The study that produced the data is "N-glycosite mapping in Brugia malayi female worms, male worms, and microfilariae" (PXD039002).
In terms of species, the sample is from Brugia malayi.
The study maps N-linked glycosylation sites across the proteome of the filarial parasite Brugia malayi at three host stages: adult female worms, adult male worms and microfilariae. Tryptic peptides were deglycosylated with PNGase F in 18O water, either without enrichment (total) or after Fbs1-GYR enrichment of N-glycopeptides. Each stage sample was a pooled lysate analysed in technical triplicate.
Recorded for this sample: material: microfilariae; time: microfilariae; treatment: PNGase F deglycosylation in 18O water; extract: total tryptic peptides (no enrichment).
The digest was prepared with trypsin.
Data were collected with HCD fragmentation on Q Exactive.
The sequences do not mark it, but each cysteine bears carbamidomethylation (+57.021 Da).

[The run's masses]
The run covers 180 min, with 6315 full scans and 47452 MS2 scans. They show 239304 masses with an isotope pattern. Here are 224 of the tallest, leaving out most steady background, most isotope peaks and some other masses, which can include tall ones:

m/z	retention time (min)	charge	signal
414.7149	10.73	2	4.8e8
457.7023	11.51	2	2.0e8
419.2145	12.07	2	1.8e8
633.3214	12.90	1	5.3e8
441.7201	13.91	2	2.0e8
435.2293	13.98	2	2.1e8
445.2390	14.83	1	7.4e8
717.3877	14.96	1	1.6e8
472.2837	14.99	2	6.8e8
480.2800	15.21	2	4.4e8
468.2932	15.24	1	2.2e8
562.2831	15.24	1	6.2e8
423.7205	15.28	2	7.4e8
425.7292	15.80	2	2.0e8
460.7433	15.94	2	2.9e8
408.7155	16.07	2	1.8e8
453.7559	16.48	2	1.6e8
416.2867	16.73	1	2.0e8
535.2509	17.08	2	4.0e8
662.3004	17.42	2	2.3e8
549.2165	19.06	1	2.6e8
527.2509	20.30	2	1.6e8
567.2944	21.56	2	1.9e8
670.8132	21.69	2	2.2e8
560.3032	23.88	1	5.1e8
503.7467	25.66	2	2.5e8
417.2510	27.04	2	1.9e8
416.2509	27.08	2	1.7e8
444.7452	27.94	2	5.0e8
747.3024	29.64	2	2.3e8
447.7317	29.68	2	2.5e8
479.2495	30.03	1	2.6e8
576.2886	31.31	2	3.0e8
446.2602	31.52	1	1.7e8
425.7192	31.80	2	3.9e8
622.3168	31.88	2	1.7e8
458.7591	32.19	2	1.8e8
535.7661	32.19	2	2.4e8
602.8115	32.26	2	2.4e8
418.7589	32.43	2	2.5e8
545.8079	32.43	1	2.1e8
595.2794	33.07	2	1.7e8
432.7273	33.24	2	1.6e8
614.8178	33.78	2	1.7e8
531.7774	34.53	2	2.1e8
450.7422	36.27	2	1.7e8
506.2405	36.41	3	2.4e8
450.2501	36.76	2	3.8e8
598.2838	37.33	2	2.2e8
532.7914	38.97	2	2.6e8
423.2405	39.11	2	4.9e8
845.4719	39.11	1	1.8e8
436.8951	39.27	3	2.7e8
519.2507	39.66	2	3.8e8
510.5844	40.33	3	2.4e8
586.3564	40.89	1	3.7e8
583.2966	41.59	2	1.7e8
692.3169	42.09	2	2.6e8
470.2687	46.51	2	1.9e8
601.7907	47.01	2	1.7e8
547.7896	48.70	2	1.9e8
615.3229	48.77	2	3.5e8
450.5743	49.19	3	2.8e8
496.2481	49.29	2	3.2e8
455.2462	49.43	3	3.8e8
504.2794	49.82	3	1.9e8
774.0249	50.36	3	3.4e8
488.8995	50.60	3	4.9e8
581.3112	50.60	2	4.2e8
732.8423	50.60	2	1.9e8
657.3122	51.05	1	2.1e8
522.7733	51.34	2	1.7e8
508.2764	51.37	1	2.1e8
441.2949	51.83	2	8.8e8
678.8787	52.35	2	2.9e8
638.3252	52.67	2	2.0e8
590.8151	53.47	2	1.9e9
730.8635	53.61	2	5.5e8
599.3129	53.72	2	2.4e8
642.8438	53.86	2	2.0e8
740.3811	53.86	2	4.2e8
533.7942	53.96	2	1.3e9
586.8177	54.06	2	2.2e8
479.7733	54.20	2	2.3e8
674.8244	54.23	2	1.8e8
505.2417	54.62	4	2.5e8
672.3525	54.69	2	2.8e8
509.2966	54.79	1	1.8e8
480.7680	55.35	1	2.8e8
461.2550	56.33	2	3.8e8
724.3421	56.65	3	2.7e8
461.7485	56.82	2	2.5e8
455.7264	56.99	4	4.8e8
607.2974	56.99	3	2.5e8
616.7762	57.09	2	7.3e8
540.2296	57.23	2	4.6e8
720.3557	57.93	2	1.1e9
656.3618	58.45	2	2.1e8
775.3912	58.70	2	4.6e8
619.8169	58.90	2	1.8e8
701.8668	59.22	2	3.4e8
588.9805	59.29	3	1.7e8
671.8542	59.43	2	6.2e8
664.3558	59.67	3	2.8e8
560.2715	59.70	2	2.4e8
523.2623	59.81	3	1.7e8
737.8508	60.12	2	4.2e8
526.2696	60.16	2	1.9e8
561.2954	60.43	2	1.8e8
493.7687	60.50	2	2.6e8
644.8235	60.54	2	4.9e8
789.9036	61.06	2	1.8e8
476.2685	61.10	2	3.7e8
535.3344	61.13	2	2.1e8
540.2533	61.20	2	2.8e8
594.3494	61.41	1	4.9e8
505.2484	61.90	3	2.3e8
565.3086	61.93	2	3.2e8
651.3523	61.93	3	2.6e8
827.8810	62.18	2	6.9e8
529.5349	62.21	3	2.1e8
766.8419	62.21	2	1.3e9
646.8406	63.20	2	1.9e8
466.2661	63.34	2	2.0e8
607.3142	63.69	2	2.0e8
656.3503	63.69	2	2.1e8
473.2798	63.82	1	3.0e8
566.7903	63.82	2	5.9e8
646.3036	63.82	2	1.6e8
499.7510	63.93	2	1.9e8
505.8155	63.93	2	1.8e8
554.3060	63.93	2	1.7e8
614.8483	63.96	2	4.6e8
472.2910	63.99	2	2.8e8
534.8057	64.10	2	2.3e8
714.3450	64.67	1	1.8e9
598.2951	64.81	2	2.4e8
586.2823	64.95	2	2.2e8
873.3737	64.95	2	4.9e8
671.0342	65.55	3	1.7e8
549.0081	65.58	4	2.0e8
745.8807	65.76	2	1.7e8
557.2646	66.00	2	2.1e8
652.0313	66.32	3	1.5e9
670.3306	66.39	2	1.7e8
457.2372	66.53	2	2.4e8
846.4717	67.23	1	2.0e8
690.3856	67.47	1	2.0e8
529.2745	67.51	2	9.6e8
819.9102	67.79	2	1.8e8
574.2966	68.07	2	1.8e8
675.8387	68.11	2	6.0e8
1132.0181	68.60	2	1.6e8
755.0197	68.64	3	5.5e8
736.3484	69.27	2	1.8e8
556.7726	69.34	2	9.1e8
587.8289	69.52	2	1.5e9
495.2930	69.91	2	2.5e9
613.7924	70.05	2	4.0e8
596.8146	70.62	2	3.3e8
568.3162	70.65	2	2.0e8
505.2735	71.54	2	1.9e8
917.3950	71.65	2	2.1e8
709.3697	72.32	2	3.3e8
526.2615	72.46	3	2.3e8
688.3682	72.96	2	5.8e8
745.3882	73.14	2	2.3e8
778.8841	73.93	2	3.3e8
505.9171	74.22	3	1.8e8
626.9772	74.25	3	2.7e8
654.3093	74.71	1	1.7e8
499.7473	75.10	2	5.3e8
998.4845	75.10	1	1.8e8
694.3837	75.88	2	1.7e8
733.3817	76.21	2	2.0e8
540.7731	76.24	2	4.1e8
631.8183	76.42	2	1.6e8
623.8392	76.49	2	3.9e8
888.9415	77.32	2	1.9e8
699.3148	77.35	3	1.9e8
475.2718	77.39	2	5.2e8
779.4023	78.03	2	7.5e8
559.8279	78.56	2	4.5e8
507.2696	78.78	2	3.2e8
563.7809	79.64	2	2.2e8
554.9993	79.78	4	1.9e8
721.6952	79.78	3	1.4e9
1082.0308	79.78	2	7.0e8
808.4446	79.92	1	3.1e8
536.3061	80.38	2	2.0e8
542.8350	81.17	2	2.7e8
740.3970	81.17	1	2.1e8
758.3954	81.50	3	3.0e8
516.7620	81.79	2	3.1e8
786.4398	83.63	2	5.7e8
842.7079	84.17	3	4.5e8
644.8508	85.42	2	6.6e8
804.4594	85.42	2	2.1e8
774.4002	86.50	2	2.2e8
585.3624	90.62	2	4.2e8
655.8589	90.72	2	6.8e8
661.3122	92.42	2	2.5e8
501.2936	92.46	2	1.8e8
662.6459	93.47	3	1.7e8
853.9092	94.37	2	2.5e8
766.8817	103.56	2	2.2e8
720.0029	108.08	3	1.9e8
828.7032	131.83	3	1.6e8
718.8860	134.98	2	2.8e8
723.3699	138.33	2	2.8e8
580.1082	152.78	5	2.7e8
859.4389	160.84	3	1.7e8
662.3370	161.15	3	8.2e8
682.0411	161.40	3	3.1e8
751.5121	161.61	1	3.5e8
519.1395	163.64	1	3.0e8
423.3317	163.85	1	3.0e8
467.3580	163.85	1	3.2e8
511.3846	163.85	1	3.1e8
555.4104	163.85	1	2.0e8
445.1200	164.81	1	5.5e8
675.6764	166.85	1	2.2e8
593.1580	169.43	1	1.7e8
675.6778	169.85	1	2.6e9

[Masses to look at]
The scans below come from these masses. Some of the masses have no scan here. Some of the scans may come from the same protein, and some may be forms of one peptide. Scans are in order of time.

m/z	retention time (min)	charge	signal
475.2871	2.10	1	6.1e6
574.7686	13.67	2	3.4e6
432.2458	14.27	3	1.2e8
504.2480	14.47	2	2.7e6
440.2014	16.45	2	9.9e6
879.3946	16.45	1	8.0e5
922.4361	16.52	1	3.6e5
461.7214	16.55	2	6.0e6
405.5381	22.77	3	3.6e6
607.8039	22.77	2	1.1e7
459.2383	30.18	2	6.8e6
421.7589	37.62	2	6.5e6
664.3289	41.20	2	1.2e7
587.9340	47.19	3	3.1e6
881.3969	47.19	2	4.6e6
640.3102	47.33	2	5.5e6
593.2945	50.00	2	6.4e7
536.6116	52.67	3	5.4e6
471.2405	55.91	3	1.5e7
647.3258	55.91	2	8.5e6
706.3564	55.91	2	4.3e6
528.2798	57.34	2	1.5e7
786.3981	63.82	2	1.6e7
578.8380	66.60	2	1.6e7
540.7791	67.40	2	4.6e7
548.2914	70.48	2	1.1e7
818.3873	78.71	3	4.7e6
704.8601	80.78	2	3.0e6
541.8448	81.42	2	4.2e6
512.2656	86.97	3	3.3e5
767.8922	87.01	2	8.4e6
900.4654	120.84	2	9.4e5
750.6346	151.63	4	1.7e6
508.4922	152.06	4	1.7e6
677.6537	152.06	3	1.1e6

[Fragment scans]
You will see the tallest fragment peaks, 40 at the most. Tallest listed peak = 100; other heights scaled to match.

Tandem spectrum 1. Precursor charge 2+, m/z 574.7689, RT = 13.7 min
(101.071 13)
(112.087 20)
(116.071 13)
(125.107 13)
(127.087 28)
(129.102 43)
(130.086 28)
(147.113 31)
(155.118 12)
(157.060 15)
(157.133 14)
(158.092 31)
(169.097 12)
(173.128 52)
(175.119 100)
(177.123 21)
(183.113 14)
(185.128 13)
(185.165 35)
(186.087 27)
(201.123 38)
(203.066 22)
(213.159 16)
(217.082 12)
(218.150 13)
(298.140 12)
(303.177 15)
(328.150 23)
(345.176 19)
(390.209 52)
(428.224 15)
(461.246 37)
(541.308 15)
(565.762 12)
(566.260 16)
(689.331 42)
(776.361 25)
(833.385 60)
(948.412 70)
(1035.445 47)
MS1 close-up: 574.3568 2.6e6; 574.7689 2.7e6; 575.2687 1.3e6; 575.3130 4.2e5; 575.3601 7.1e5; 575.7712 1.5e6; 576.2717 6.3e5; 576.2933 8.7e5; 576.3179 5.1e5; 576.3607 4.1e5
Best match: LSDGSNNASQR (prob. 0.99)
Source protein: Reticulon-like protein (Bm6202, A0A4E9FWJ4)
Labelled peaks:
ion	m/z
immonium Q	101.071
immonium R-NH3	112.087
y1-NH3	158.092
a2	173.128
y1	175.119
b2-H2O	183.113
internal NA	186.087
b2	201.123
internal SD	203.066
b3-H2O	298.140
y2	303.177
y3	390.209
y4	461.246
precursor-H2O++	565.762
precursor-H2O++ iso1	566.260
y6	689.331
y7	776.361
y8	833.385
y9	948.412
y10	1035.445

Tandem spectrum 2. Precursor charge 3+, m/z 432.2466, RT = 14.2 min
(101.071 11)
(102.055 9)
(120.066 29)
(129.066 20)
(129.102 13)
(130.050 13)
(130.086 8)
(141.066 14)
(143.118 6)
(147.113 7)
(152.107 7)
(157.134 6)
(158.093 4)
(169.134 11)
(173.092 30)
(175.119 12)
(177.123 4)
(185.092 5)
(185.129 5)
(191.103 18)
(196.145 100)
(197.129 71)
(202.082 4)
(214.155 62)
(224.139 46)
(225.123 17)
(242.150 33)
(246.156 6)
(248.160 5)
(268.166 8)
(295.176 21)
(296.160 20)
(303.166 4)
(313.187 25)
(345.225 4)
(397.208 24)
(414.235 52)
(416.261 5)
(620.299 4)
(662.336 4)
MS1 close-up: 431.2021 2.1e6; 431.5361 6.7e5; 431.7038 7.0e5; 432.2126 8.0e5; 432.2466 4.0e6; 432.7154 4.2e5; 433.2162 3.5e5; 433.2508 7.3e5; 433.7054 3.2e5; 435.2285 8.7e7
Best match: no peptide assigned

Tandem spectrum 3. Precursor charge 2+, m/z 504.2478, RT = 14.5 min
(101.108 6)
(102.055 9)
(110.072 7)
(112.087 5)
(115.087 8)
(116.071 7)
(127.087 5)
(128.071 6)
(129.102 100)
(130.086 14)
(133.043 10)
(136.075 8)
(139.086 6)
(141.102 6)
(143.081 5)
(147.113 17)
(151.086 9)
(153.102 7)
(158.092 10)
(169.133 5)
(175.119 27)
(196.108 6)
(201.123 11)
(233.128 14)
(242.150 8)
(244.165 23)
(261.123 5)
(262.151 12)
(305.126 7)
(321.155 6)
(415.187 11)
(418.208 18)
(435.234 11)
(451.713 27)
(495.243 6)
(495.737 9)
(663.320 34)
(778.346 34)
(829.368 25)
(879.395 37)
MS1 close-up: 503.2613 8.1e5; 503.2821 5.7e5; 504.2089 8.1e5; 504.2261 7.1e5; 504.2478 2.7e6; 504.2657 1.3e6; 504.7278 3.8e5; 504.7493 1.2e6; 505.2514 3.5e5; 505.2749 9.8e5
Best match: KTDGGNPYR (prob. 0.99)
Source protein: Reticulon-like protein (Bm6202, A0A4E9FWJ4)
Labelled peaks:
ion	m/z
a1	101.108
immonium R-NH3	112.087
immonium Y	136.075
y1-NH3	158.092
y1	175.119
y2-NH3	321.155
y3-NH3	418.208
y3	435.234
precursor-H2O++	495.243
precursor-NH3++	495.737
y6	663.320
y7	778.346
y8	879.395

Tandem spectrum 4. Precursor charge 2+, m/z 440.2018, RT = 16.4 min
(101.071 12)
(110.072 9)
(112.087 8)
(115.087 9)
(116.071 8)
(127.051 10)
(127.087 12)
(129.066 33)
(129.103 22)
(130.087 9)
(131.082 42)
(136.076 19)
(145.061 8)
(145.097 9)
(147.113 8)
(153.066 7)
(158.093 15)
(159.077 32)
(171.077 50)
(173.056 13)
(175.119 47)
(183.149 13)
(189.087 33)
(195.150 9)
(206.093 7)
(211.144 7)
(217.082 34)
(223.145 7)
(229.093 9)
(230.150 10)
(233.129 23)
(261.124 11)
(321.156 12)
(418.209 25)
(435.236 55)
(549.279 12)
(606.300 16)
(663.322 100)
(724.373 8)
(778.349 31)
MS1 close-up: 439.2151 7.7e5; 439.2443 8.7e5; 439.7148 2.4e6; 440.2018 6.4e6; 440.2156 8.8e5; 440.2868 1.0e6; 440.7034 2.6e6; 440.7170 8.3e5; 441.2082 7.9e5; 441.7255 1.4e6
Relative to scan 3, this peptide measures about 128.09 Da lighter. Shared peaks include that scan's y1, y3, y6 and y7.
Best match: TDGGNPYR (prob. 0.99)
Source protein: Reticulon-like protein (Bm6202, A0A4E9FWJ4)
Labelled peaks:
ion	m/z
immonium R-NH3	112.087
immonium Y	136.076
internal DG-CO	145.061
y1-NH3	158.093
internal DG	173.056
y1	175.119
a2	189.087
b2	217.082
internal GGN	229.093
internal PY-CO	233.129
internal PY	261.124
y2-NH3	321.156
y3-NH3	418.209
y3	435.236
y4	549.279
y5	606.300
y6	663.322
y7	778.349

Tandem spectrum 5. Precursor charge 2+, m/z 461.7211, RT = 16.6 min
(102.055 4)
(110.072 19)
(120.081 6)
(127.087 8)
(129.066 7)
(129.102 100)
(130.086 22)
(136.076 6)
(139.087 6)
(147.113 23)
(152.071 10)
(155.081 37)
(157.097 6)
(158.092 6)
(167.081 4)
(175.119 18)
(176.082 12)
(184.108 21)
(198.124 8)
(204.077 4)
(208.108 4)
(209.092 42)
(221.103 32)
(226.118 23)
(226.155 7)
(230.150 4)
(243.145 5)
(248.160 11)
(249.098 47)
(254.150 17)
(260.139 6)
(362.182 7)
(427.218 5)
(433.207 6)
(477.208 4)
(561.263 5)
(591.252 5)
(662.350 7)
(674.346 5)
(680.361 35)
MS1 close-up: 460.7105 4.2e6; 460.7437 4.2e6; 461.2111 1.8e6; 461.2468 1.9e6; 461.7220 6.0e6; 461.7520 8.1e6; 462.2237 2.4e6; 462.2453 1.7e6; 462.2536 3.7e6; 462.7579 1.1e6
Best match: (-17.03)-QHIDNANK (prob. 0.99)
Source protein: Reticulon-like protein (Bm6202, A0A4E9FWJ4)
Labelled peaks:
ion	m/z
immonium H	110.072
y1-H2O	129.102
y1-NH3	130.086
y1	147.113
a2	221.103
y2-H2O	243.145
b2	249.098
b3	362.182
b4	477.208
y5	561.263
b5	591.252
y6	674.346

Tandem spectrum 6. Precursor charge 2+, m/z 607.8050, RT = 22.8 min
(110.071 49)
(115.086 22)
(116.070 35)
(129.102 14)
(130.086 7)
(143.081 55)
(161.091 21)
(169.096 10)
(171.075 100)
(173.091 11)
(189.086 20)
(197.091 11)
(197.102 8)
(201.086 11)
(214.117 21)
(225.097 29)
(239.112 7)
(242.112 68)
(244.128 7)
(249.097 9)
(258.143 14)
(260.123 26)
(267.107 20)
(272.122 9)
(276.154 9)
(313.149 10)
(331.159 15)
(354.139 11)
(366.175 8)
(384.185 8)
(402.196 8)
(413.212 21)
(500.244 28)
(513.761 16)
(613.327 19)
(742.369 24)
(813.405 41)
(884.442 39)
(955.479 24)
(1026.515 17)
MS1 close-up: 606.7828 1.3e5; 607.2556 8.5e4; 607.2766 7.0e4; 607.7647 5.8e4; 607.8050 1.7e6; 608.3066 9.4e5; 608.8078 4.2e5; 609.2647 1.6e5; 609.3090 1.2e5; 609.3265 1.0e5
Best match: STAAAAEISHEK (prob. 0.99)
Source protein: Reticulon-like protein (Bm6202, A0A4E9FWJ4)
Labelled peaks:
ion	m/z
immonium H	110.071
internal AA-CO	115.086
y1-H2O	129.102
y1-NH3	130.086
internal AA	143.081
a2	161.091
b2-H2O	171.075
internal TA	173.091
b2	189.086
internal SH-CO	197.102
internal AE	201.086
internal AAA	214.117
internal SH	225.097
internal HE-CO	239.112
b3-H2O	242.112
internal TAA	244.128
internal HE-H2O	249.097
y2-H2O	258.143
b3	260.123
internal HE	267.107
internal AAE	272.122
y2	276.154
b4-H2O	313.149
b4	331.159
internal SHE	354.139
b5-H2O	384.185
b5	402.196
y3	413.212
y4	500.244
y10++	513.761
y5	613.327
y6	742.369
y7	813.405
y8	884.442
y9	955.479
y10	1026.515

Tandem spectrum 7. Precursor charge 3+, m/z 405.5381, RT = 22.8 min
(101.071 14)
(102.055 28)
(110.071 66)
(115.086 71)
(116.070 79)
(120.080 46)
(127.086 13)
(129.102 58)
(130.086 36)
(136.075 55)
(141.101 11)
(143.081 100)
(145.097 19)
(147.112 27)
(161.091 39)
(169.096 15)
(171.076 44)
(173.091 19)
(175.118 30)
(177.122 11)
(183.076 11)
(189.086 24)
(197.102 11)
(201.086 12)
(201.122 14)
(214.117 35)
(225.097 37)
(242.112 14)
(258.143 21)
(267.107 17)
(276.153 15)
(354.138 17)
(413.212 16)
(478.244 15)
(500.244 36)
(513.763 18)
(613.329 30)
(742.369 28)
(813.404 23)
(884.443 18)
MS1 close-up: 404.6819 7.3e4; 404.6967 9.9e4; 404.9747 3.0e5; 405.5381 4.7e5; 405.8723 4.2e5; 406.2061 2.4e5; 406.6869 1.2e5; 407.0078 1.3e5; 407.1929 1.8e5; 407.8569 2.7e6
The same neutral mass as scan 6, in a different charge state and at about the same time. Recurring here: scan 6's y2, y3, y4, y5, y6, y7, y8 and y10++.
Best match: STAAAAEISHEK (prob. 0.99)
Source protein: Reticulon-like protein (Bm6202, A0A4E9FWJ4)
Labelled peaks:
ion	m/z
immonium E	102.055
immonium H	110.071
y1-H2O	129.102
y1-NH3	130.086
y1	147.112
a2	161.091
b2-H2O	171.076
b2	189.086
internal AAA	214.117
b3-H2O	242.112
y2-H2O	258.143
y2	276.153
internal SHE	354.138
y3	413.212
y9++	478.244
y4	500.244
y10++	513.763
y5	613.329
y6	742.369
y7	813.404
y8	884.443

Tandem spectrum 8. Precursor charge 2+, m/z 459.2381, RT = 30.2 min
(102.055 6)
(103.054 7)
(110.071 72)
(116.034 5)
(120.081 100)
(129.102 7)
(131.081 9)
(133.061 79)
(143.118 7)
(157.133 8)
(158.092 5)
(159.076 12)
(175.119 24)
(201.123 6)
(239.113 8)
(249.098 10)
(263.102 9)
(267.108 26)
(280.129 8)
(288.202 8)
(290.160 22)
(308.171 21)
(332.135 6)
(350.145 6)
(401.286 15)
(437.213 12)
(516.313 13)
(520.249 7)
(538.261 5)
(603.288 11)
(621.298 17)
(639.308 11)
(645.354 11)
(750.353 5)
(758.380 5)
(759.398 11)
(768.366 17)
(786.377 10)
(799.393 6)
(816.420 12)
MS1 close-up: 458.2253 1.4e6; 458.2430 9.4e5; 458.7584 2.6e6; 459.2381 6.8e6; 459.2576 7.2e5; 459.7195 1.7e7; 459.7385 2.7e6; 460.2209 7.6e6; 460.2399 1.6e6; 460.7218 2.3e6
Best match: TGNEDLIR (prob. 0.99)
Source protein: Reticulon-like protein (Bm6202, A0A4E9FWJ4)
Labelled peaks:
ion	m/z
immonium E	102.055
a2	131.081
y1-NH3	158.092
b2	159.076
y1	175.119
y2	288.202
y3	401.286
y4	516.313
y5	645.354
y6	759.398
y7-NH3	799.393
y7	816.420

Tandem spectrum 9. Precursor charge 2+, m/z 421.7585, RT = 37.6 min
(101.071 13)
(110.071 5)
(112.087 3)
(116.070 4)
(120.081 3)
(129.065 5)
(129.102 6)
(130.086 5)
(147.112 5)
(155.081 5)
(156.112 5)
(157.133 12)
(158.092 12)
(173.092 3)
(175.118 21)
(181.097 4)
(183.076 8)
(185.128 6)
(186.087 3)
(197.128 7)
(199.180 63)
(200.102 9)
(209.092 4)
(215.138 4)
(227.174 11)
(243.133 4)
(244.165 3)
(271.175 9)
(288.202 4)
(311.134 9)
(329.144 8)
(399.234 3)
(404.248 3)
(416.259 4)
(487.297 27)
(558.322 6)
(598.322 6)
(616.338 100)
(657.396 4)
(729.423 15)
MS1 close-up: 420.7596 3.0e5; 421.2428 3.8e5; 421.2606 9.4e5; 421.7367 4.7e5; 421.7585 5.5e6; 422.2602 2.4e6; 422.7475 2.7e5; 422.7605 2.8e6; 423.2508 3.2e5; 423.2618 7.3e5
Best match: LIEAQIR (prob. 0.99)
Source protein: Reticulon-like protein (Bm6202, A0A4E9FWJ4)
Labelled peaks:
ion	m/z
immonium Q	101.071
immonium R-NH3	112.087
y1-NH3	158.092
y1	175.118
a2	199.180
internal AQ	200.102
internal IE-CO	215.138
b2	227.174
internal IE	243.133
y2-NH3	271.175
y2	288.202
internal EAQ-H2O	311.134
internal EAQ	329.144
y3-NH3	399.234
y3	416.259
y4	487.297
y5-H2O	598.322
y5	616.338
y6	729.423

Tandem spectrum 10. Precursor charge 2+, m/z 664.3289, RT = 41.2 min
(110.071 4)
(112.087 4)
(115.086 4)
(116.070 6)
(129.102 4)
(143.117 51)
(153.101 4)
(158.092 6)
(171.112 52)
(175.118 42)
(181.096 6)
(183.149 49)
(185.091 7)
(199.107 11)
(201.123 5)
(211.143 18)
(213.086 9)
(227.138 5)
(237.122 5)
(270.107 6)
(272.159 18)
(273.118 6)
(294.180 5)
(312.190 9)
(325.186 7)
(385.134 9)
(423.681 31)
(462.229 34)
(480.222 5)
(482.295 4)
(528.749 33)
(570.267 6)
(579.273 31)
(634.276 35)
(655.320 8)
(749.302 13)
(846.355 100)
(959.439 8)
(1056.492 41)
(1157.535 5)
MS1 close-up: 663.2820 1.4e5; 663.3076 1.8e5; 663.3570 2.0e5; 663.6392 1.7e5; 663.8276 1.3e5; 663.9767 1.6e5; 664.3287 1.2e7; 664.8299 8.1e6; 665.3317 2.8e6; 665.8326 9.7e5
Best match: AVTPLPDGDTADR (prob. 0.99)
Source protein: Innexin (Bma-inx-12, A0A4E9FVW7)
Labelled peaks:
ion	m/z
immonium R-NH3	112.087
a2	143.117
b2-H2O	153.101
y1-NH3	158.092
b2	171.112
y1	175.118
internal TP-H2O	181.096
internal PL-CO	183.149
internal PD-CO	185.091
internal TP	199.107
internal VT	201.123
internal PL	211.143
internal PD	213.086
internal PDG	270.107
b3	272.159
y2-NH3	273.118
internal TPL-H2O	294.180
internal TPL	312.190
internal PDGD	385.134
y8++	423.681
y4	462.229
y9++	480.222
b5	482.295
y10++	528.749
y11-H2O++	570.267
y11++	579.273
y6	634.276
precursor-H2O++	655.320
y7	749.302
y8	846.355
y9	959.439
y10	1056.492
y11	1157.535

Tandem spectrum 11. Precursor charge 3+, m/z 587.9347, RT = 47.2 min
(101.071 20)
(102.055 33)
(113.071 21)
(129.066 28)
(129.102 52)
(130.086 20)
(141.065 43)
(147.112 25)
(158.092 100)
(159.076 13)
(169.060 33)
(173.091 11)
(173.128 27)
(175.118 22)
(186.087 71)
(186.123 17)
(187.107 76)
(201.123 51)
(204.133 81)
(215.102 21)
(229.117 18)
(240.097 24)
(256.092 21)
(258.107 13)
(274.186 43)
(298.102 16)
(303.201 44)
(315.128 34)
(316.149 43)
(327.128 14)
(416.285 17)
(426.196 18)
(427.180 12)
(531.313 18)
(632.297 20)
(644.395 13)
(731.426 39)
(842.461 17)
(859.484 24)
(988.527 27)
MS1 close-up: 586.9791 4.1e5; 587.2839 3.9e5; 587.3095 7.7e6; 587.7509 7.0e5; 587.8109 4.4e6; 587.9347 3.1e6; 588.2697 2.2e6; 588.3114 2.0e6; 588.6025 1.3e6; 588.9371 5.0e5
Best match: DVASAGQEADSVNEDVR (prob. 0.90)
Source protein: Reticulon-like protein (Bm6202, A0A4E9FWJ4)
Labelled peaks:
ion	m/z
immonium Q	101.071
immonium E	102.055
y1-NH3	158.092
y1	175.118
a2	187.107
b2	215.102
y2	274.186
b5-H2O	426.196
y5	632.297
Likely interfering peptide: NAEQSLDIVGK (2+), giving y1 147.112, b2 186.087, y2 204.133, y3 303.201, b3 315.128, y4 416.285, y5 531.313, y6 644.395, y7 731.426, y8 859.484, y9 988.527

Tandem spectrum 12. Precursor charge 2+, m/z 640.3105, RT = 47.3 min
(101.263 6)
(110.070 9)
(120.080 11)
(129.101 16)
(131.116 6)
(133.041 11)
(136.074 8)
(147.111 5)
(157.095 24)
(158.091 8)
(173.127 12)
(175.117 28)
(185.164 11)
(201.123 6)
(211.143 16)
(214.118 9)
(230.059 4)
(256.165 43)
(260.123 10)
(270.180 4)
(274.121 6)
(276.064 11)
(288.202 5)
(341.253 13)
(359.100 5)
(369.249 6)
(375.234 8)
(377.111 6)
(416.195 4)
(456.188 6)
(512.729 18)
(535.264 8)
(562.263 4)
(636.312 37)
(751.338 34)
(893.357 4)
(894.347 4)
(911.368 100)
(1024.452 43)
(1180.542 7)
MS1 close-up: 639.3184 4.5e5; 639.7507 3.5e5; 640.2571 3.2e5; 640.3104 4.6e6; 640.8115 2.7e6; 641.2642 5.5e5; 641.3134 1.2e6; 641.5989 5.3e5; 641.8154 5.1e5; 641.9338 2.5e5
Best match: VGVICDTCSIR (prob. 0.99)
Source protein: Innexin (Bma-inx-12, A0A4E9FVW7)
Labelled peaks:
ion	m/z
a2	129.101
immonium C(cam)	133.041
b2	157.095
y1-NH3	158.091
internal SI-CO	173.127
y1	175.117
internal SI	201.123
b3	256.165
internal GVI	270.180
internal IC	274.121
internal CD	276.064
y2	288.202
a4	341.253
internal CDT-H2O	359.100
b4	369.249
y3	375.234
internal CDT	377.111
y7++	456.188
y8++	512.729
y4	535.264
y9++	562.263
y5	636.312
y6	751.338
y7-H2O	893.357
y7-NH3	894.347
y7	911.368
y8	1024.452
y10	1180.542

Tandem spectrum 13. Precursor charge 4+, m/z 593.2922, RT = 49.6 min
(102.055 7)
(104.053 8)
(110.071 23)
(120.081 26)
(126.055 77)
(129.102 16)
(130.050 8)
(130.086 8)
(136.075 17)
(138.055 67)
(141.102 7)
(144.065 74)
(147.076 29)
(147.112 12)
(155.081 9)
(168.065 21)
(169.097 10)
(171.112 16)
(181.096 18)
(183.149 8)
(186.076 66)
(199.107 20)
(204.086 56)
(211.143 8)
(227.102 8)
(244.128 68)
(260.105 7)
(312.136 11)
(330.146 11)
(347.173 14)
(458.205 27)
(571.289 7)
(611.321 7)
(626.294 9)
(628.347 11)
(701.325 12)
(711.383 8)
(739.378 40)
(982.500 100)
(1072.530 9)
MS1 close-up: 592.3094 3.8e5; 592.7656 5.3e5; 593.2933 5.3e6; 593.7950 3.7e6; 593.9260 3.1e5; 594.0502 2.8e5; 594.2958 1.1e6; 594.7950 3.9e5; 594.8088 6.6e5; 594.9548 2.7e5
Best match: unknown

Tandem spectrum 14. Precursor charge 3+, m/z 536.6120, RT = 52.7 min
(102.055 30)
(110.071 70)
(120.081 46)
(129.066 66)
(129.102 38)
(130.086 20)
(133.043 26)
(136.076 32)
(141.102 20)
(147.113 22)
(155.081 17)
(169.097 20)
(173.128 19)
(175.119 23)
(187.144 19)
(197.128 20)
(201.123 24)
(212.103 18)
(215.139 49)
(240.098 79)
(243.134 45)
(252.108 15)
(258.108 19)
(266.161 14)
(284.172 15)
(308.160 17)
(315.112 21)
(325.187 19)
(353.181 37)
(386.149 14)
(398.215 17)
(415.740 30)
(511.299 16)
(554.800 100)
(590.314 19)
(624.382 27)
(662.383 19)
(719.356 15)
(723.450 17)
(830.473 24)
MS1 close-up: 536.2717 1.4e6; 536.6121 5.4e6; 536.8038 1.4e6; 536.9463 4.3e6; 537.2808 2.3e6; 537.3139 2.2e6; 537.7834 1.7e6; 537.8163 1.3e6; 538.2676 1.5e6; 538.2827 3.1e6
Best match: EQLEPGCAVLLNHK (prob. 0.99)
Source protein: AAA+ ATPase domain-containing protein (bma-rpt-2, A0A0K0JBG4)
Labelled peaks:
ion	m/z
a1	102.055
immonium H	110.071
y1-H2O	129.102
y1-NH3	130.086
immonium C(cam)	133.043
y1	147.113
internal PG	155.081
internal LE-CO	215.139
b2-H2O	240.098
internal LE	243.134
internal NH	252.108
b2	258.108
y2-H2O	266.161
y2	284.172
internal PGC	315.112
b3-H2O	353.181
internal PGCA	386.149
y3	398.215
y4	511.299
y10++	554.800
y5	624.382
y6	723.450

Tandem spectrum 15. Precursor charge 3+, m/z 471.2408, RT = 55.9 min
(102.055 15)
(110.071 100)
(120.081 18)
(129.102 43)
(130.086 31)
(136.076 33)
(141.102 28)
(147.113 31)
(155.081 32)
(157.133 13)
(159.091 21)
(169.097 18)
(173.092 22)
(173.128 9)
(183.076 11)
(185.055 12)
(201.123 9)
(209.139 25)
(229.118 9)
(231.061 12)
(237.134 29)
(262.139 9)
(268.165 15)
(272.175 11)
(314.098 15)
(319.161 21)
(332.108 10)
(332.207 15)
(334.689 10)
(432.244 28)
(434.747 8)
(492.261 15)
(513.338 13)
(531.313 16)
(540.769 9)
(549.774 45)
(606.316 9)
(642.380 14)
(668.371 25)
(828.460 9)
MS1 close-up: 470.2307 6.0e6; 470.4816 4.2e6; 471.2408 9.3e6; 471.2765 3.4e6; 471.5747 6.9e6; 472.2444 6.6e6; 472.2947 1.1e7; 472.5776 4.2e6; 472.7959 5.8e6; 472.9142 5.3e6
Best match: EALDDTVHVLGDK (prob. 0.99)
Source protein: Reticulon-like protein (Bm6202, A0A4E9FWJ4)
Labelled peaks:
ion	m/z
a1	102.055
immonium H	110.071
y1-H2O	129.102
y1-NH3	130.086
y1	147.113
a2	173.092
internal TV-CO	173.128
b2-H2O	183.076
internal TV	201.123
internal VH-CO	209.139
internal LD	229.118
internal DD	231.061
internal VH	237.134
y2	262.139
internal DDT-H2O	314.098
y3	319.161
internal DDT	332.108
y6++	334.689
y4	432.244
y8++	434.747
y9++	492.261
y5	531.313
y10-H2O++	540.769
y10++	549.774
y11++	606.316
y6	668.371

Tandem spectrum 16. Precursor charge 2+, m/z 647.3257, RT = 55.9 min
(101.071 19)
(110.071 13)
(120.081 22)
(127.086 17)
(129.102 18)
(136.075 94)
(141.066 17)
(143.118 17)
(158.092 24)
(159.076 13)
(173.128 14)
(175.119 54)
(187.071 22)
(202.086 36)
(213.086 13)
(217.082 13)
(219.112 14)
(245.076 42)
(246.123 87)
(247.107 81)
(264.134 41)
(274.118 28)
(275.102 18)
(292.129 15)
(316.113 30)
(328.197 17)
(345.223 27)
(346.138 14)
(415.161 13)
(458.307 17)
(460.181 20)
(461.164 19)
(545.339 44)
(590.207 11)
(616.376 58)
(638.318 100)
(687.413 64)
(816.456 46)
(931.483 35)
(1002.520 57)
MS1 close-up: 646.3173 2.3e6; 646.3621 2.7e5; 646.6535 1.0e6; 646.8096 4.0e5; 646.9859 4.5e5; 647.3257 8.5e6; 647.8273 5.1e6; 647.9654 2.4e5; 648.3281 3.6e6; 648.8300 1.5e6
Best match: QYADEAASIGLR (prob. 0.99)
Source protein: Reticulon-like protein (Bm6202, A0A4E9FWJ4)
Labelled peaks:
ion	m/z
a1	101.071
immonium Y	136.075
internal AS-H2O	141.066
y1-NH3	158.092
internal AS	159.076
y1	175.119
internal AD	187.071
internal DE-CO	217.082
internal DE	245.076
a2	264.134
b2-H2O	274.118
b2-NH3	275.102
b2	292.129
internal ADE	316.113
y3-NH3	328.197
y3	345.223
b3-NH3	346.138
y4	458.307
b4-H2O	460.181
b4-NH3	461.164
y5	545.339
b5-NH3	590.207
y6	616.376
precursor-H2O++	638.318
y7	687.413
y8	816.456
y9	931.483
y10	1002.520

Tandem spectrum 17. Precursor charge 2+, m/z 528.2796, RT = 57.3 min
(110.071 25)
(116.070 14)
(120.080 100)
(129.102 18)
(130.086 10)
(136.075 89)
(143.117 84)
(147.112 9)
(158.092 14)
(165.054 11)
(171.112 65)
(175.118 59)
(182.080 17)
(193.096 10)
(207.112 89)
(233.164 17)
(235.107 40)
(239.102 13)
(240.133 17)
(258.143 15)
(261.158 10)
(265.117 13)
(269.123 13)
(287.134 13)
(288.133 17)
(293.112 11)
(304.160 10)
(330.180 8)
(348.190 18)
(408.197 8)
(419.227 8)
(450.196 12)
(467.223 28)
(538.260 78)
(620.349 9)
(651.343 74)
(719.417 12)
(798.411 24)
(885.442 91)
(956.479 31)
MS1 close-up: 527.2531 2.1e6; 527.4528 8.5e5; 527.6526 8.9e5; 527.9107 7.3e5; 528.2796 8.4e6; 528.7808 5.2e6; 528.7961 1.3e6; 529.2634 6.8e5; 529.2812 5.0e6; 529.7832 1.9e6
Best match: VASFLAYER (prob. 0.99)
Source protein: Innexin (Bma-inx-12, A0A4E9FVW7)
Labelled peaks:
ion	m/z
immonium F	120.080
immonium Y	136.075
a2	143.117
y1-NH3	158.092
b2	171.112
y1	175.118
internal SF-CO	207.112
internal FL-CO	233.164
internal SF	235.107
b3-H2O	240.133
b3	258.143
internal FL	261.158
internal YE-CO	265.117
y2-NH3	287.134
internal YE	293.112
y2	304.160
internal SFL-H2O	330.180
internal SFL	348.190
internal ASFL	419.227
y3-NH3	450.196
y3	467.223
y4	538.260
y5	651.343
y6	798.411
y7	885.442
y8	956.479

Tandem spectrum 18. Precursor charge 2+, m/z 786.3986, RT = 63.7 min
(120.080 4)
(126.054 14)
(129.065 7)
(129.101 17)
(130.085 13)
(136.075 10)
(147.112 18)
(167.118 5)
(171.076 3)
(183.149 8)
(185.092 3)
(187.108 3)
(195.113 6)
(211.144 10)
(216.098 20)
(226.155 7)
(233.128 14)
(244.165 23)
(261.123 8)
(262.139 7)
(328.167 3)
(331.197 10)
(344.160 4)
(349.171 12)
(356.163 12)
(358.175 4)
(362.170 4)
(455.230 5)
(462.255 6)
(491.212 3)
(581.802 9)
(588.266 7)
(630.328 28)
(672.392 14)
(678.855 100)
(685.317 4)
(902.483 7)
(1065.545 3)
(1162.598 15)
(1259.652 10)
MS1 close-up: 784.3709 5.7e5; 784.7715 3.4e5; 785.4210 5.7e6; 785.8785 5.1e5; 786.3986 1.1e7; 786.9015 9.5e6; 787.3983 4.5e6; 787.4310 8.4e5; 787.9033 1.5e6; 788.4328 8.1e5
Best match: TNPPPYTEPLLSDK (prob. 0.99)
Source protein: Innexin (Bma-inx-12, A0A4E9FVW7)
Labelled peaks:
ion	m/z
y1-H2O	129.101
y1-NH3	130.085
immonium Y	136.075
y1	147.112
internal PP-CO	167.118
internal PL-CO	183.149
internal PP	195.113
internal PL	211.144
b2	216.098
internal PY-CO	233.128
internal PY	261.123
y2	262.139
internal PYT-H2O	344.160
y3	349.171
internal PPY	358.175
internal PYT	362.170
internal PPPY	455.230
y4	462.255
internal PYTE	491.212
y10++	581.802
internal PPYTE	588.266
y11++	630.328
y6	672.392
y12++	678.855
internal PPPYTE	685.317
y8	902.483
y9	1065.545
y10	1162.598
y11	1259.652

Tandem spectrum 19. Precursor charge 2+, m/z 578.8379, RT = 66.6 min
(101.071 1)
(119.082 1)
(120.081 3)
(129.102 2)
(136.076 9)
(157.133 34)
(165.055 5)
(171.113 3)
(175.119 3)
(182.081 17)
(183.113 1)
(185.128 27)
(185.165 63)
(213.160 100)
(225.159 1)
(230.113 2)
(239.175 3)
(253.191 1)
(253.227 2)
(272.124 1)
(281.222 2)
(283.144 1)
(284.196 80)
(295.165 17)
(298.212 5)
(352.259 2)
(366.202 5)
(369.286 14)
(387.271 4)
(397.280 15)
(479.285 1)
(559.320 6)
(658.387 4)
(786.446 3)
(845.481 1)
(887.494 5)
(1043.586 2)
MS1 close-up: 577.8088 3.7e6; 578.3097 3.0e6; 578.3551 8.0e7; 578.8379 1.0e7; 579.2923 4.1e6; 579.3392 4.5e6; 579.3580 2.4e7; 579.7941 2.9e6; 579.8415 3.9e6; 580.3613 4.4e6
Best match: IGVTQVGDVLR (prob. 0.90)
Source protein: BMA-MLC-5 (bma-mlc-5, A0A0K0JK73)
Labelled peaks:
ion	m/z
immonium Q	101.071
b2	171.113
y1	175.119
y3	387.271
y5	559.320
y6	658.387
y7	786.446
y8	887.494
y10	1043.586

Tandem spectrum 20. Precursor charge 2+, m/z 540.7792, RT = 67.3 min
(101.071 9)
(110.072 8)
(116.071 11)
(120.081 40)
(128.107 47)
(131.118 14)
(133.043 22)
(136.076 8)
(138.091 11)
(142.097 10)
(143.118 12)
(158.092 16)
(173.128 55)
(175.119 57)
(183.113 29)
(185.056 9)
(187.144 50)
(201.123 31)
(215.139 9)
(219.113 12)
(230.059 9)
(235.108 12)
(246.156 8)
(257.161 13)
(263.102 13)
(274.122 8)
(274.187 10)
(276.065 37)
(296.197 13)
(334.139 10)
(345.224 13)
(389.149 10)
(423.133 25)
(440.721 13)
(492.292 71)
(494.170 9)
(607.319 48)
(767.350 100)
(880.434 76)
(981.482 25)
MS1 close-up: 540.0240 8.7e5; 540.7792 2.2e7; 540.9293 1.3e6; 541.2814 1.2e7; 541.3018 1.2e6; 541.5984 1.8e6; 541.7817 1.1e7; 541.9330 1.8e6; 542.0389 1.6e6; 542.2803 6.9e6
Best match: VTLCDFAVR (prob. 0.99)
Source protein: Innexin (Bma-inx-12, A0A4E9FVW7)
Labelled peaks:
ion	m/z
immonium F	120.081
immonium C(cam)	133.043
y1-NH3	158.092
a2	173.128
y1	175.119
b2-H2O	183.113
internal TL-CO	187.144
b2	201.123
internal TL	215.139
internal FA	219.113
internal DF-CO	235.108
y2-NH3	257.161
internal DF	263.102
internal LC	274.122
y2	274.187
internal CD	276.065
b3-H2O	296.197
internal DFA	334.139
y3	345.224
internal LCD	389.149
internal CDF	423.133
y7++	440.721
y4	492.292
internal CDFA	494.170
y5	607.319
y6	767.350
y7	880.434
y8	981.482

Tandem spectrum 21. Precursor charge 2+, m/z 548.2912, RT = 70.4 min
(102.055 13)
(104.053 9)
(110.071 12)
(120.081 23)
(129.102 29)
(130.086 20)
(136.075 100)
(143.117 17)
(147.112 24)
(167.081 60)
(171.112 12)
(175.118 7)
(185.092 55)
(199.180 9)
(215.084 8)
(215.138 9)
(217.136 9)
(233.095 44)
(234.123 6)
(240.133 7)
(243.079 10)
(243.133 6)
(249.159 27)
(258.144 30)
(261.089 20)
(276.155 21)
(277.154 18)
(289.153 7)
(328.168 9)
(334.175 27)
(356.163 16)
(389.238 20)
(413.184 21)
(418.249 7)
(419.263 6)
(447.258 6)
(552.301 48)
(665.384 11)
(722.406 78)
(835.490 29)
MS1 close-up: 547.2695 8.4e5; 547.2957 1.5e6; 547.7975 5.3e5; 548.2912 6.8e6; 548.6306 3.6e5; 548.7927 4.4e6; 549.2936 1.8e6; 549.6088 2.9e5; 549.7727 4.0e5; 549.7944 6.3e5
Best match: EMIGIYLEK (prob. 0.99)
Source protein: Innexin (Bma-inx-12, A0A4E9FVW7)
Labelled peaks:
ion	m/z
a1	102.055
immonium M	104.053
y1-H2O	129.102
y1-NH3	130.086
immonium Y	136.075
internal IG-CO	143.117
y1	147.112
internal IG	171.112
internal LE-CO	215.138
a2	233.095
b2-H2O	243.079
internal LE	243.133
internal IY-CO	249.159
y2-H2O	258.144
b2	261.089
y2	276.155
internal IY	277.154
internal GIY	334.175
b3-H2O	356.163
y3	389.238
b4-H2O	413.184
y7++	418.249
internal IGIY	447.258
y4	552.301
y5	665.384
y6	722.406
y7	835.490

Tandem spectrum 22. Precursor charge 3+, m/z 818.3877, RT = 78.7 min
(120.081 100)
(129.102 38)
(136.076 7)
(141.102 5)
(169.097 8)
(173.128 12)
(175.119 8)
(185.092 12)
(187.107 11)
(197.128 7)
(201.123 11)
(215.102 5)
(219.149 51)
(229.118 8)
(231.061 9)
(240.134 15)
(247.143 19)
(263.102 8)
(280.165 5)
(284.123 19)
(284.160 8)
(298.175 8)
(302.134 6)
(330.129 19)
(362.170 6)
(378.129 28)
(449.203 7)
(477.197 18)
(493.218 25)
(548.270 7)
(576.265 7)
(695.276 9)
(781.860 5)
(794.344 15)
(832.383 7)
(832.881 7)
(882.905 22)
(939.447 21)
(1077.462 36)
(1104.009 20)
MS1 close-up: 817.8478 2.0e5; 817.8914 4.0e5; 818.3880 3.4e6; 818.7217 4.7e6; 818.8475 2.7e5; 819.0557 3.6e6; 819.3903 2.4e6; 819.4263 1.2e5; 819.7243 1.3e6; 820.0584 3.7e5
Best match: VFDDVITTVEEKPADVSDACSR (prob. 0.99)
Source protein: BMA-GLB-25 (bma-glb-25, A0A0K0JJK3)
Labelled peaks:
ion	m/z
immonium F	120.081
internal PA-CO	141.102
internal PA	169.097
internal TV-CO	173.128
y1	175.119
internal VS	187.107
internal TV	201.123
internal DV	215.102
a2	219.149
internal VE	229.118
internal DD	231.061
b2	247.143
internal FD	263.102
internal PAD	284.123
internal DVS	302.134
internal DDV	330.129
b3	362.170
internal FDD	378.129
a4	449.203
b4	477.197
y4	493.218
a5	548.270
b5	576.265
y6	695.276
y14++	781.860
y7	794.344
y15++	832.383
y15++ iso1	832.881
y16++	882.905
y17++	939.447
y10	1077.462
y20++	1104.009

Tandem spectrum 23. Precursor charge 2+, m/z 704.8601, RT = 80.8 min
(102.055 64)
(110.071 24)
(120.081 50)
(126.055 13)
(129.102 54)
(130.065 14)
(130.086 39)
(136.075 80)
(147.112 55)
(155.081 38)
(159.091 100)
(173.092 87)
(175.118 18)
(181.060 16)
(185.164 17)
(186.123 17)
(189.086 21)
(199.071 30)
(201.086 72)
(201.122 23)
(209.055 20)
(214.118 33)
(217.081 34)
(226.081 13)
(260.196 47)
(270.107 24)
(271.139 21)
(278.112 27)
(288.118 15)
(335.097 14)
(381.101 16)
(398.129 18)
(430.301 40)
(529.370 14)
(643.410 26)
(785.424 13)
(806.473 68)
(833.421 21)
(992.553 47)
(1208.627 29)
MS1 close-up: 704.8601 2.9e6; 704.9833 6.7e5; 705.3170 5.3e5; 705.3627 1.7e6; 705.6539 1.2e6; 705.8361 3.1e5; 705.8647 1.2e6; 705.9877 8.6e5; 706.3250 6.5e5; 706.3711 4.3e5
Best match: AESEWYNVGIIK (prob. 0.99)
Source protein: BMA-HCF-1 (bma-hcf-1, A0A0K0J7G3)
Labelled peaks:
ion	m/z
immonium E	102.055
y1-H2O	129.102
y1-NH3	130.086
immonium Y	136.075
y1	147.112
immonium W	159.091
a2	173.092
internal NV-CO	186.123
internal ES-CO	189.086
internal ES-H2O	199.071
b2	201.086
internal NV	214.118
internal ES	217.081
y2	260.196
b3-H2O	270.107
internal NVG	271.139
internal YN	278.112
b3	288.118
y4	430.301
y5	529.370
y6	643.410
y7	806.473
y8	992.553
y10	1208.627

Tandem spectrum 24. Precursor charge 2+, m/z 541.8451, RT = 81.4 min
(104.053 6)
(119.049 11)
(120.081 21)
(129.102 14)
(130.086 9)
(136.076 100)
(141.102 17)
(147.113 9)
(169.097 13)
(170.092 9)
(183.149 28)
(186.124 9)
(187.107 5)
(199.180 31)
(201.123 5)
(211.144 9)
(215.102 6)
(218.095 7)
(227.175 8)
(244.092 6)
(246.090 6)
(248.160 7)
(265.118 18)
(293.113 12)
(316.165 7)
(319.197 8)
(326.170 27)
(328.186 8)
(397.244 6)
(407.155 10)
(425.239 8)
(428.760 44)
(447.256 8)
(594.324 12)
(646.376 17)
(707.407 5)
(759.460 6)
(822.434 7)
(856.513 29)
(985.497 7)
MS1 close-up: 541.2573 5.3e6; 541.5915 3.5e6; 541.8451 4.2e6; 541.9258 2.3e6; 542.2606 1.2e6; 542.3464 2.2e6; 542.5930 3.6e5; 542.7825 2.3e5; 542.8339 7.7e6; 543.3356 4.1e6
Best match: IIPIDVLATK (prob. 0.99)
Source protein: proline--tRNA ligase (Bma-pars-1.2, A0A1P6BIZ2)
Labelled peaks:
ion	m/z
y1-H2O	129.102
y1-NH3	130.086
y1	147.113
a2	199.180
b2	227.175
y2	248.160
y3	319.197
internal PID	326.170
internal IDV	328.186
internal PIDV	425.239
y8++	428.760
y6	646.376
y7	759.460
y8	856.513

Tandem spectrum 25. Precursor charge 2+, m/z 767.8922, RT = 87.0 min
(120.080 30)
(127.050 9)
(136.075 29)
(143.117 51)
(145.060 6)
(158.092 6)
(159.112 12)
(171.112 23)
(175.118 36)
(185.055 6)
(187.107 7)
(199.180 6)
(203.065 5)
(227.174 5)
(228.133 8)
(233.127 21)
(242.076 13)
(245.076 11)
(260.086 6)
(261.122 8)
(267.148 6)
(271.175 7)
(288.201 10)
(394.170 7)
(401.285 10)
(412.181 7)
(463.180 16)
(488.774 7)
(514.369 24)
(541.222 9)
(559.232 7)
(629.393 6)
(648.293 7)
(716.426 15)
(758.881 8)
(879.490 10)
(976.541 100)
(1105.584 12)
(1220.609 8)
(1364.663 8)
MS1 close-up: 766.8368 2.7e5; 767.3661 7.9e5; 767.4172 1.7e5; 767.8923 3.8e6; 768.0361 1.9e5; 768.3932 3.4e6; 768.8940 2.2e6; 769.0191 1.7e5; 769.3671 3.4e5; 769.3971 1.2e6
Best match: GLGSDEPYSDILLR (prob. 0.99)
Source protein: Reticulon-like protein (Bm6202, A0A4E9FWJ4)
Labelled peaks:
ion	m/z
internal GS-H2O	127.050
immonium Y	136.075
a2	143.117
internal GS	145.060
y1-NH3	158.092
b2	171.112
y1	175.118
internal SD-H2O	185.055
internal IL-CO	199.180
internal SD	203.065
internal IL	227.174
b3	228.133
internal PY-CO	233.127
internal GSD-H2O	242.076
internal DE	245.076
internal GSD	260.086
internal PY	261.122
y2-NH3	271.175
y2	288.201
y3	401.285
b5-H2O	412.181
internal PYSD	463.180
y8++	488.774
y4	514.369
b6-H2O	541.222
b6	559.232
y5	629.393
y6	716.426
precursor-H2O++	758.881
y7	879.490
y8	976.541
y9	1105.584
y10	1220.609
y12	1364.663

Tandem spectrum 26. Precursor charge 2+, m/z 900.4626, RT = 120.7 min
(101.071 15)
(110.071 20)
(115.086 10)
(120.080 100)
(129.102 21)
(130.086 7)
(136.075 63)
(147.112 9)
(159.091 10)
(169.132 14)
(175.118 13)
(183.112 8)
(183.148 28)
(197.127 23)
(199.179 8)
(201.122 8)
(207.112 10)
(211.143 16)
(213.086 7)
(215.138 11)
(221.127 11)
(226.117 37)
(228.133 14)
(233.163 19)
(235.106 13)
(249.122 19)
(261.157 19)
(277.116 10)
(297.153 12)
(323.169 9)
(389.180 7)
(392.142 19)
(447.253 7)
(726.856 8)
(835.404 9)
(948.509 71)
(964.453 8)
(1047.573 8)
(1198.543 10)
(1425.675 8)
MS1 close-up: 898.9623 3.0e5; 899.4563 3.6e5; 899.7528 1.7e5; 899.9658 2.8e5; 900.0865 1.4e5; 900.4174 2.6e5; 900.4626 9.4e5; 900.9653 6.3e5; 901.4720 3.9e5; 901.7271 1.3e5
Best match: ITFEDFVPIYQSVNK (prob. 0.90)
Source protein: BMA-MLC-5 (bma-mlc-5, A0A0K0JK73)
Labelled peaks:
ion	m/z
immonium Q	101.071
immonium F	120.080
y1-H2O	129.102
y1-NH3	130.086
immonium Y	136.075
y1	147.112
internal PI-CO	183.148
b2-H2O	197.127
internal PI	211.143
b2	215.138
internal TF-CO	221.127
internal TF	249.122
y2	261.157
internal FE	277.116
internal FED	392.142
y4	447.253
y14-NH3++	835.404
y8	948.509
y9	1047.573

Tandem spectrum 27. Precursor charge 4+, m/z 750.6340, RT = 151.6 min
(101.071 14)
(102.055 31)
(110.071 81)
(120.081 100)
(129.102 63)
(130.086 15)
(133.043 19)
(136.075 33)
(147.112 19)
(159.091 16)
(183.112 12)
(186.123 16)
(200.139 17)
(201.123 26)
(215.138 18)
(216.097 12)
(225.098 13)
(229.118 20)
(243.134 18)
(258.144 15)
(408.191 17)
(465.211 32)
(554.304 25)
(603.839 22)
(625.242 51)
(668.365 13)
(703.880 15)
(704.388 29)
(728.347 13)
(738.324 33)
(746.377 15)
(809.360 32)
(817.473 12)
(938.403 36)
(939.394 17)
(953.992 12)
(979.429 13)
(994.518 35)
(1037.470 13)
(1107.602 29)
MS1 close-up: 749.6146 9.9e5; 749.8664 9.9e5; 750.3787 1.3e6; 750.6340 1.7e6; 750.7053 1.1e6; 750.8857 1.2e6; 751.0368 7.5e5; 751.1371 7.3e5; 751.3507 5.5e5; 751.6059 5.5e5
Best match: GKFDDVTSEILDSTHHATNILTNTLQK picked at isotope +1 (prob. 0.60) / another sequence or form (prob. 0.40)
Source protein: Reticulon-like protein (Bm6202, A0A4E9FWJ4), if the peptide is right
Labelled peaks:
ion	m/z
immonium Q	101.071
immonium E	102.055
immonium H	110.071
immonium F	120.081
y1-H2O	129.102
y1-NH3	130.086
y1	147.112
b2	186.123
b4-NH3++	216.097
y2-NH3	258.144
y12-H2O++	668.365
y6	704.388
y7	817.473
y17++	953.992
b9	979.429

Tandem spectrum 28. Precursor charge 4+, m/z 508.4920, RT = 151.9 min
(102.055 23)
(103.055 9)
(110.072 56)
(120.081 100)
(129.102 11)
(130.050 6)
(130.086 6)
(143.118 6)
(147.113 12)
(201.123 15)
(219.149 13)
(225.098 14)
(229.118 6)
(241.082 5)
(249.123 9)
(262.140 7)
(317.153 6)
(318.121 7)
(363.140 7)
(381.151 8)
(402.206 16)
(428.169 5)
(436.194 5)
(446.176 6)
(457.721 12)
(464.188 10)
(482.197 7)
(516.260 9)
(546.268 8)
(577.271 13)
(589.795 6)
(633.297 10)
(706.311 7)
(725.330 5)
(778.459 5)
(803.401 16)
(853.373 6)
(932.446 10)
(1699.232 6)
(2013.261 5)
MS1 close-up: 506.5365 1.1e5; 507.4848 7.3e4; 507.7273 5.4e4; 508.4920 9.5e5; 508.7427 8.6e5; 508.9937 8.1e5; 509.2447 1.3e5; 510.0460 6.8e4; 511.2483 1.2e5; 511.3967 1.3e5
Best match: ENHTLEEFVEGLSHFDK (prob. 0.99)
Source protein: BMA-MLC-5 (bma-mlc-5, A0A0K0JK73)
Labelled peaks:
ion	m/z
a1	102.055
immonium H	110.072
immonium F	120.081
y1-H2O	129.102
y1-NH3	130.086
y1	147.113
internal LS	201.123
internal SH	225.098
internal VE	229.118
y2	262.140
y5++	317.153
b3-H2O	363.140
b3	381.151
y7++	402.206
y8-H2O++	457.721
b4-H2O	464.188
b4	482.197
y9++	516.260
y4	546.268
b5-H2O	577.271
y10++	589.795
y5	633.297
b6-H2O	706.311
y7	803.401
b7	853.373
y8	932.446

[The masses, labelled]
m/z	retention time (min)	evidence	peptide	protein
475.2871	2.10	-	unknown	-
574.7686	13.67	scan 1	LSDGSNNASQR	Reticulon-like protein (A0A4E9FWJ4)
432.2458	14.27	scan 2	unknown	-
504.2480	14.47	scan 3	KTDGGNPYR	Reticulon-like protein (A0A4E9FWJ4)
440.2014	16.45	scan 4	TDGGNPYR	Reticulon-like protein (A0A4E9FWJ4)
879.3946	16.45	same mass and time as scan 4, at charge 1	TDGGNPYR	Reticulon-like protein (A0A4E9FWJ4)
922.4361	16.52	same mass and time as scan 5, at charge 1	(-17.03)-QHIDNANK	Reticulon-like protein (A0A4E9FWJ4)
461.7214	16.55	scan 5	(-17.03)-QHIDNANK	Reticulon-like protein (A0A4E9FWJ4)
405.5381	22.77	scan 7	STAAAAEISHEK	Reticulon-like protein (A0A4E9FWJ4)
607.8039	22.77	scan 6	STAAAAEISHEK	Reticulon-like protein (A0A4E9FWJ4)
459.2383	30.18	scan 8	TGNEDLIR	Reticulon-like protein (A0A4E9FWJ4)
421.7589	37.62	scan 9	LIEAQIR	Reticulon-like protein (A0A4E9FWJ4)
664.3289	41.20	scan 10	AVTPLPDGDTADR	Bma-inx-12
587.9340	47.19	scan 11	DVASAGQEADSVNEDVR	Reticulon-like protein (A0A4E9FWJ4)
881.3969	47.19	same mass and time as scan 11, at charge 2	DVASAGQEADSVNEDVR	Reticulon-like protein (A0A4E9FWJ4)
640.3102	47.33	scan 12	VGVICDTCSIR	Bma-inx-12
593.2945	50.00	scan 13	unknown	-
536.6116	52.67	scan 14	EQLEPGCAVLLNHK	bma-rpt-2
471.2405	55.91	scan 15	EALDDTVHVLGDK	Reticulon-like protein (A0A4E9FWJ4)
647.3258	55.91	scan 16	QYADEAASIGLR	Reticulon-like protein (A0A4E9FWJ4)
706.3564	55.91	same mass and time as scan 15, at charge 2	EALDDTVHVLGDK	Reticulon-like protein (A0A4E9FWJ4)
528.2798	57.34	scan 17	VASFLAYER	Bma-inx-12
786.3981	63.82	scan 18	TNPPPYTEPLLSDK	Bma-inx-12
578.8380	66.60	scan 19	IGVTQVGDVLR	bma-mlc-5
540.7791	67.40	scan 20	VTLCDFAVR	Bma-inx-12
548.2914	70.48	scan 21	EMIGIYLEK	Bma-inx-12
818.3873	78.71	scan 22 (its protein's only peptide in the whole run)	VFDDVITTVEEKPADVSDACSR	bma-glb-25 (rests on one peptide)
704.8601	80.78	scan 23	AESEWYNVGIIK	bma-hcf-1
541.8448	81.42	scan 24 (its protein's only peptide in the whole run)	IIPIDVLATK	Bma-pars-1.2 (rests on one peptide)
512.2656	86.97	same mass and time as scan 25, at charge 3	GLGSDEPYSDILLR	Reticulon-like protein (A0A4E9FWJ4)
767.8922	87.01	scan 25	GLGSDEPYSDILLR	Reticulon-like protein (A0A4E9FWJ4)
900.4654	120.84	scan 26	ITFEDFVPIYQSVNK	bma-mlc-5
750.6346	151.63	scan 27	GKFDDVTSEILDSTHHATNILTNTLQK picked at isotope +1 (uncertain)	Reticulon-like protein (A0A4E9FWJ4), if the peptide is right
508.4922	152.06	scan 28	ENHTLEEFVEGLSHFDK	bma-mlc-5
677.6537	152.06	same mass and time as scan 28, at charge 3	ENHTLEEFVEGLSHFDK	bma-mlc-5

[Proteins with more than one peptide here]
- Scans 1, 3, 4, 5, 6, 7, 8, 9, 11, 15, 16 and 25: 11 peptides of Reticulon-like protein (Bm6202, A0A4E9FWJ4). These scans cover residues 121-134, 170-182, 215-231, 322-340, 373-384, 556-571, 669-676 and 688-699 of its 701 residues. Scan 27 may belong here too.
- Scans 10, 12, 17, 18, 20 and 21: 6 peptides of Innexin (Bma-inx-12, A0A4E9FVW7). These scans cover residues 10-22, 144-154, 169-177, 253-261, 318-326 and 385-398 of its 408 residues.
- Scans 19, 26 and 28: 3 peptides of BMA-MLC-5 (bma-mlc-5, A0A0K0JK73). These scans cover residues 30-40, 65-79 and 82-98 of its 151 residues.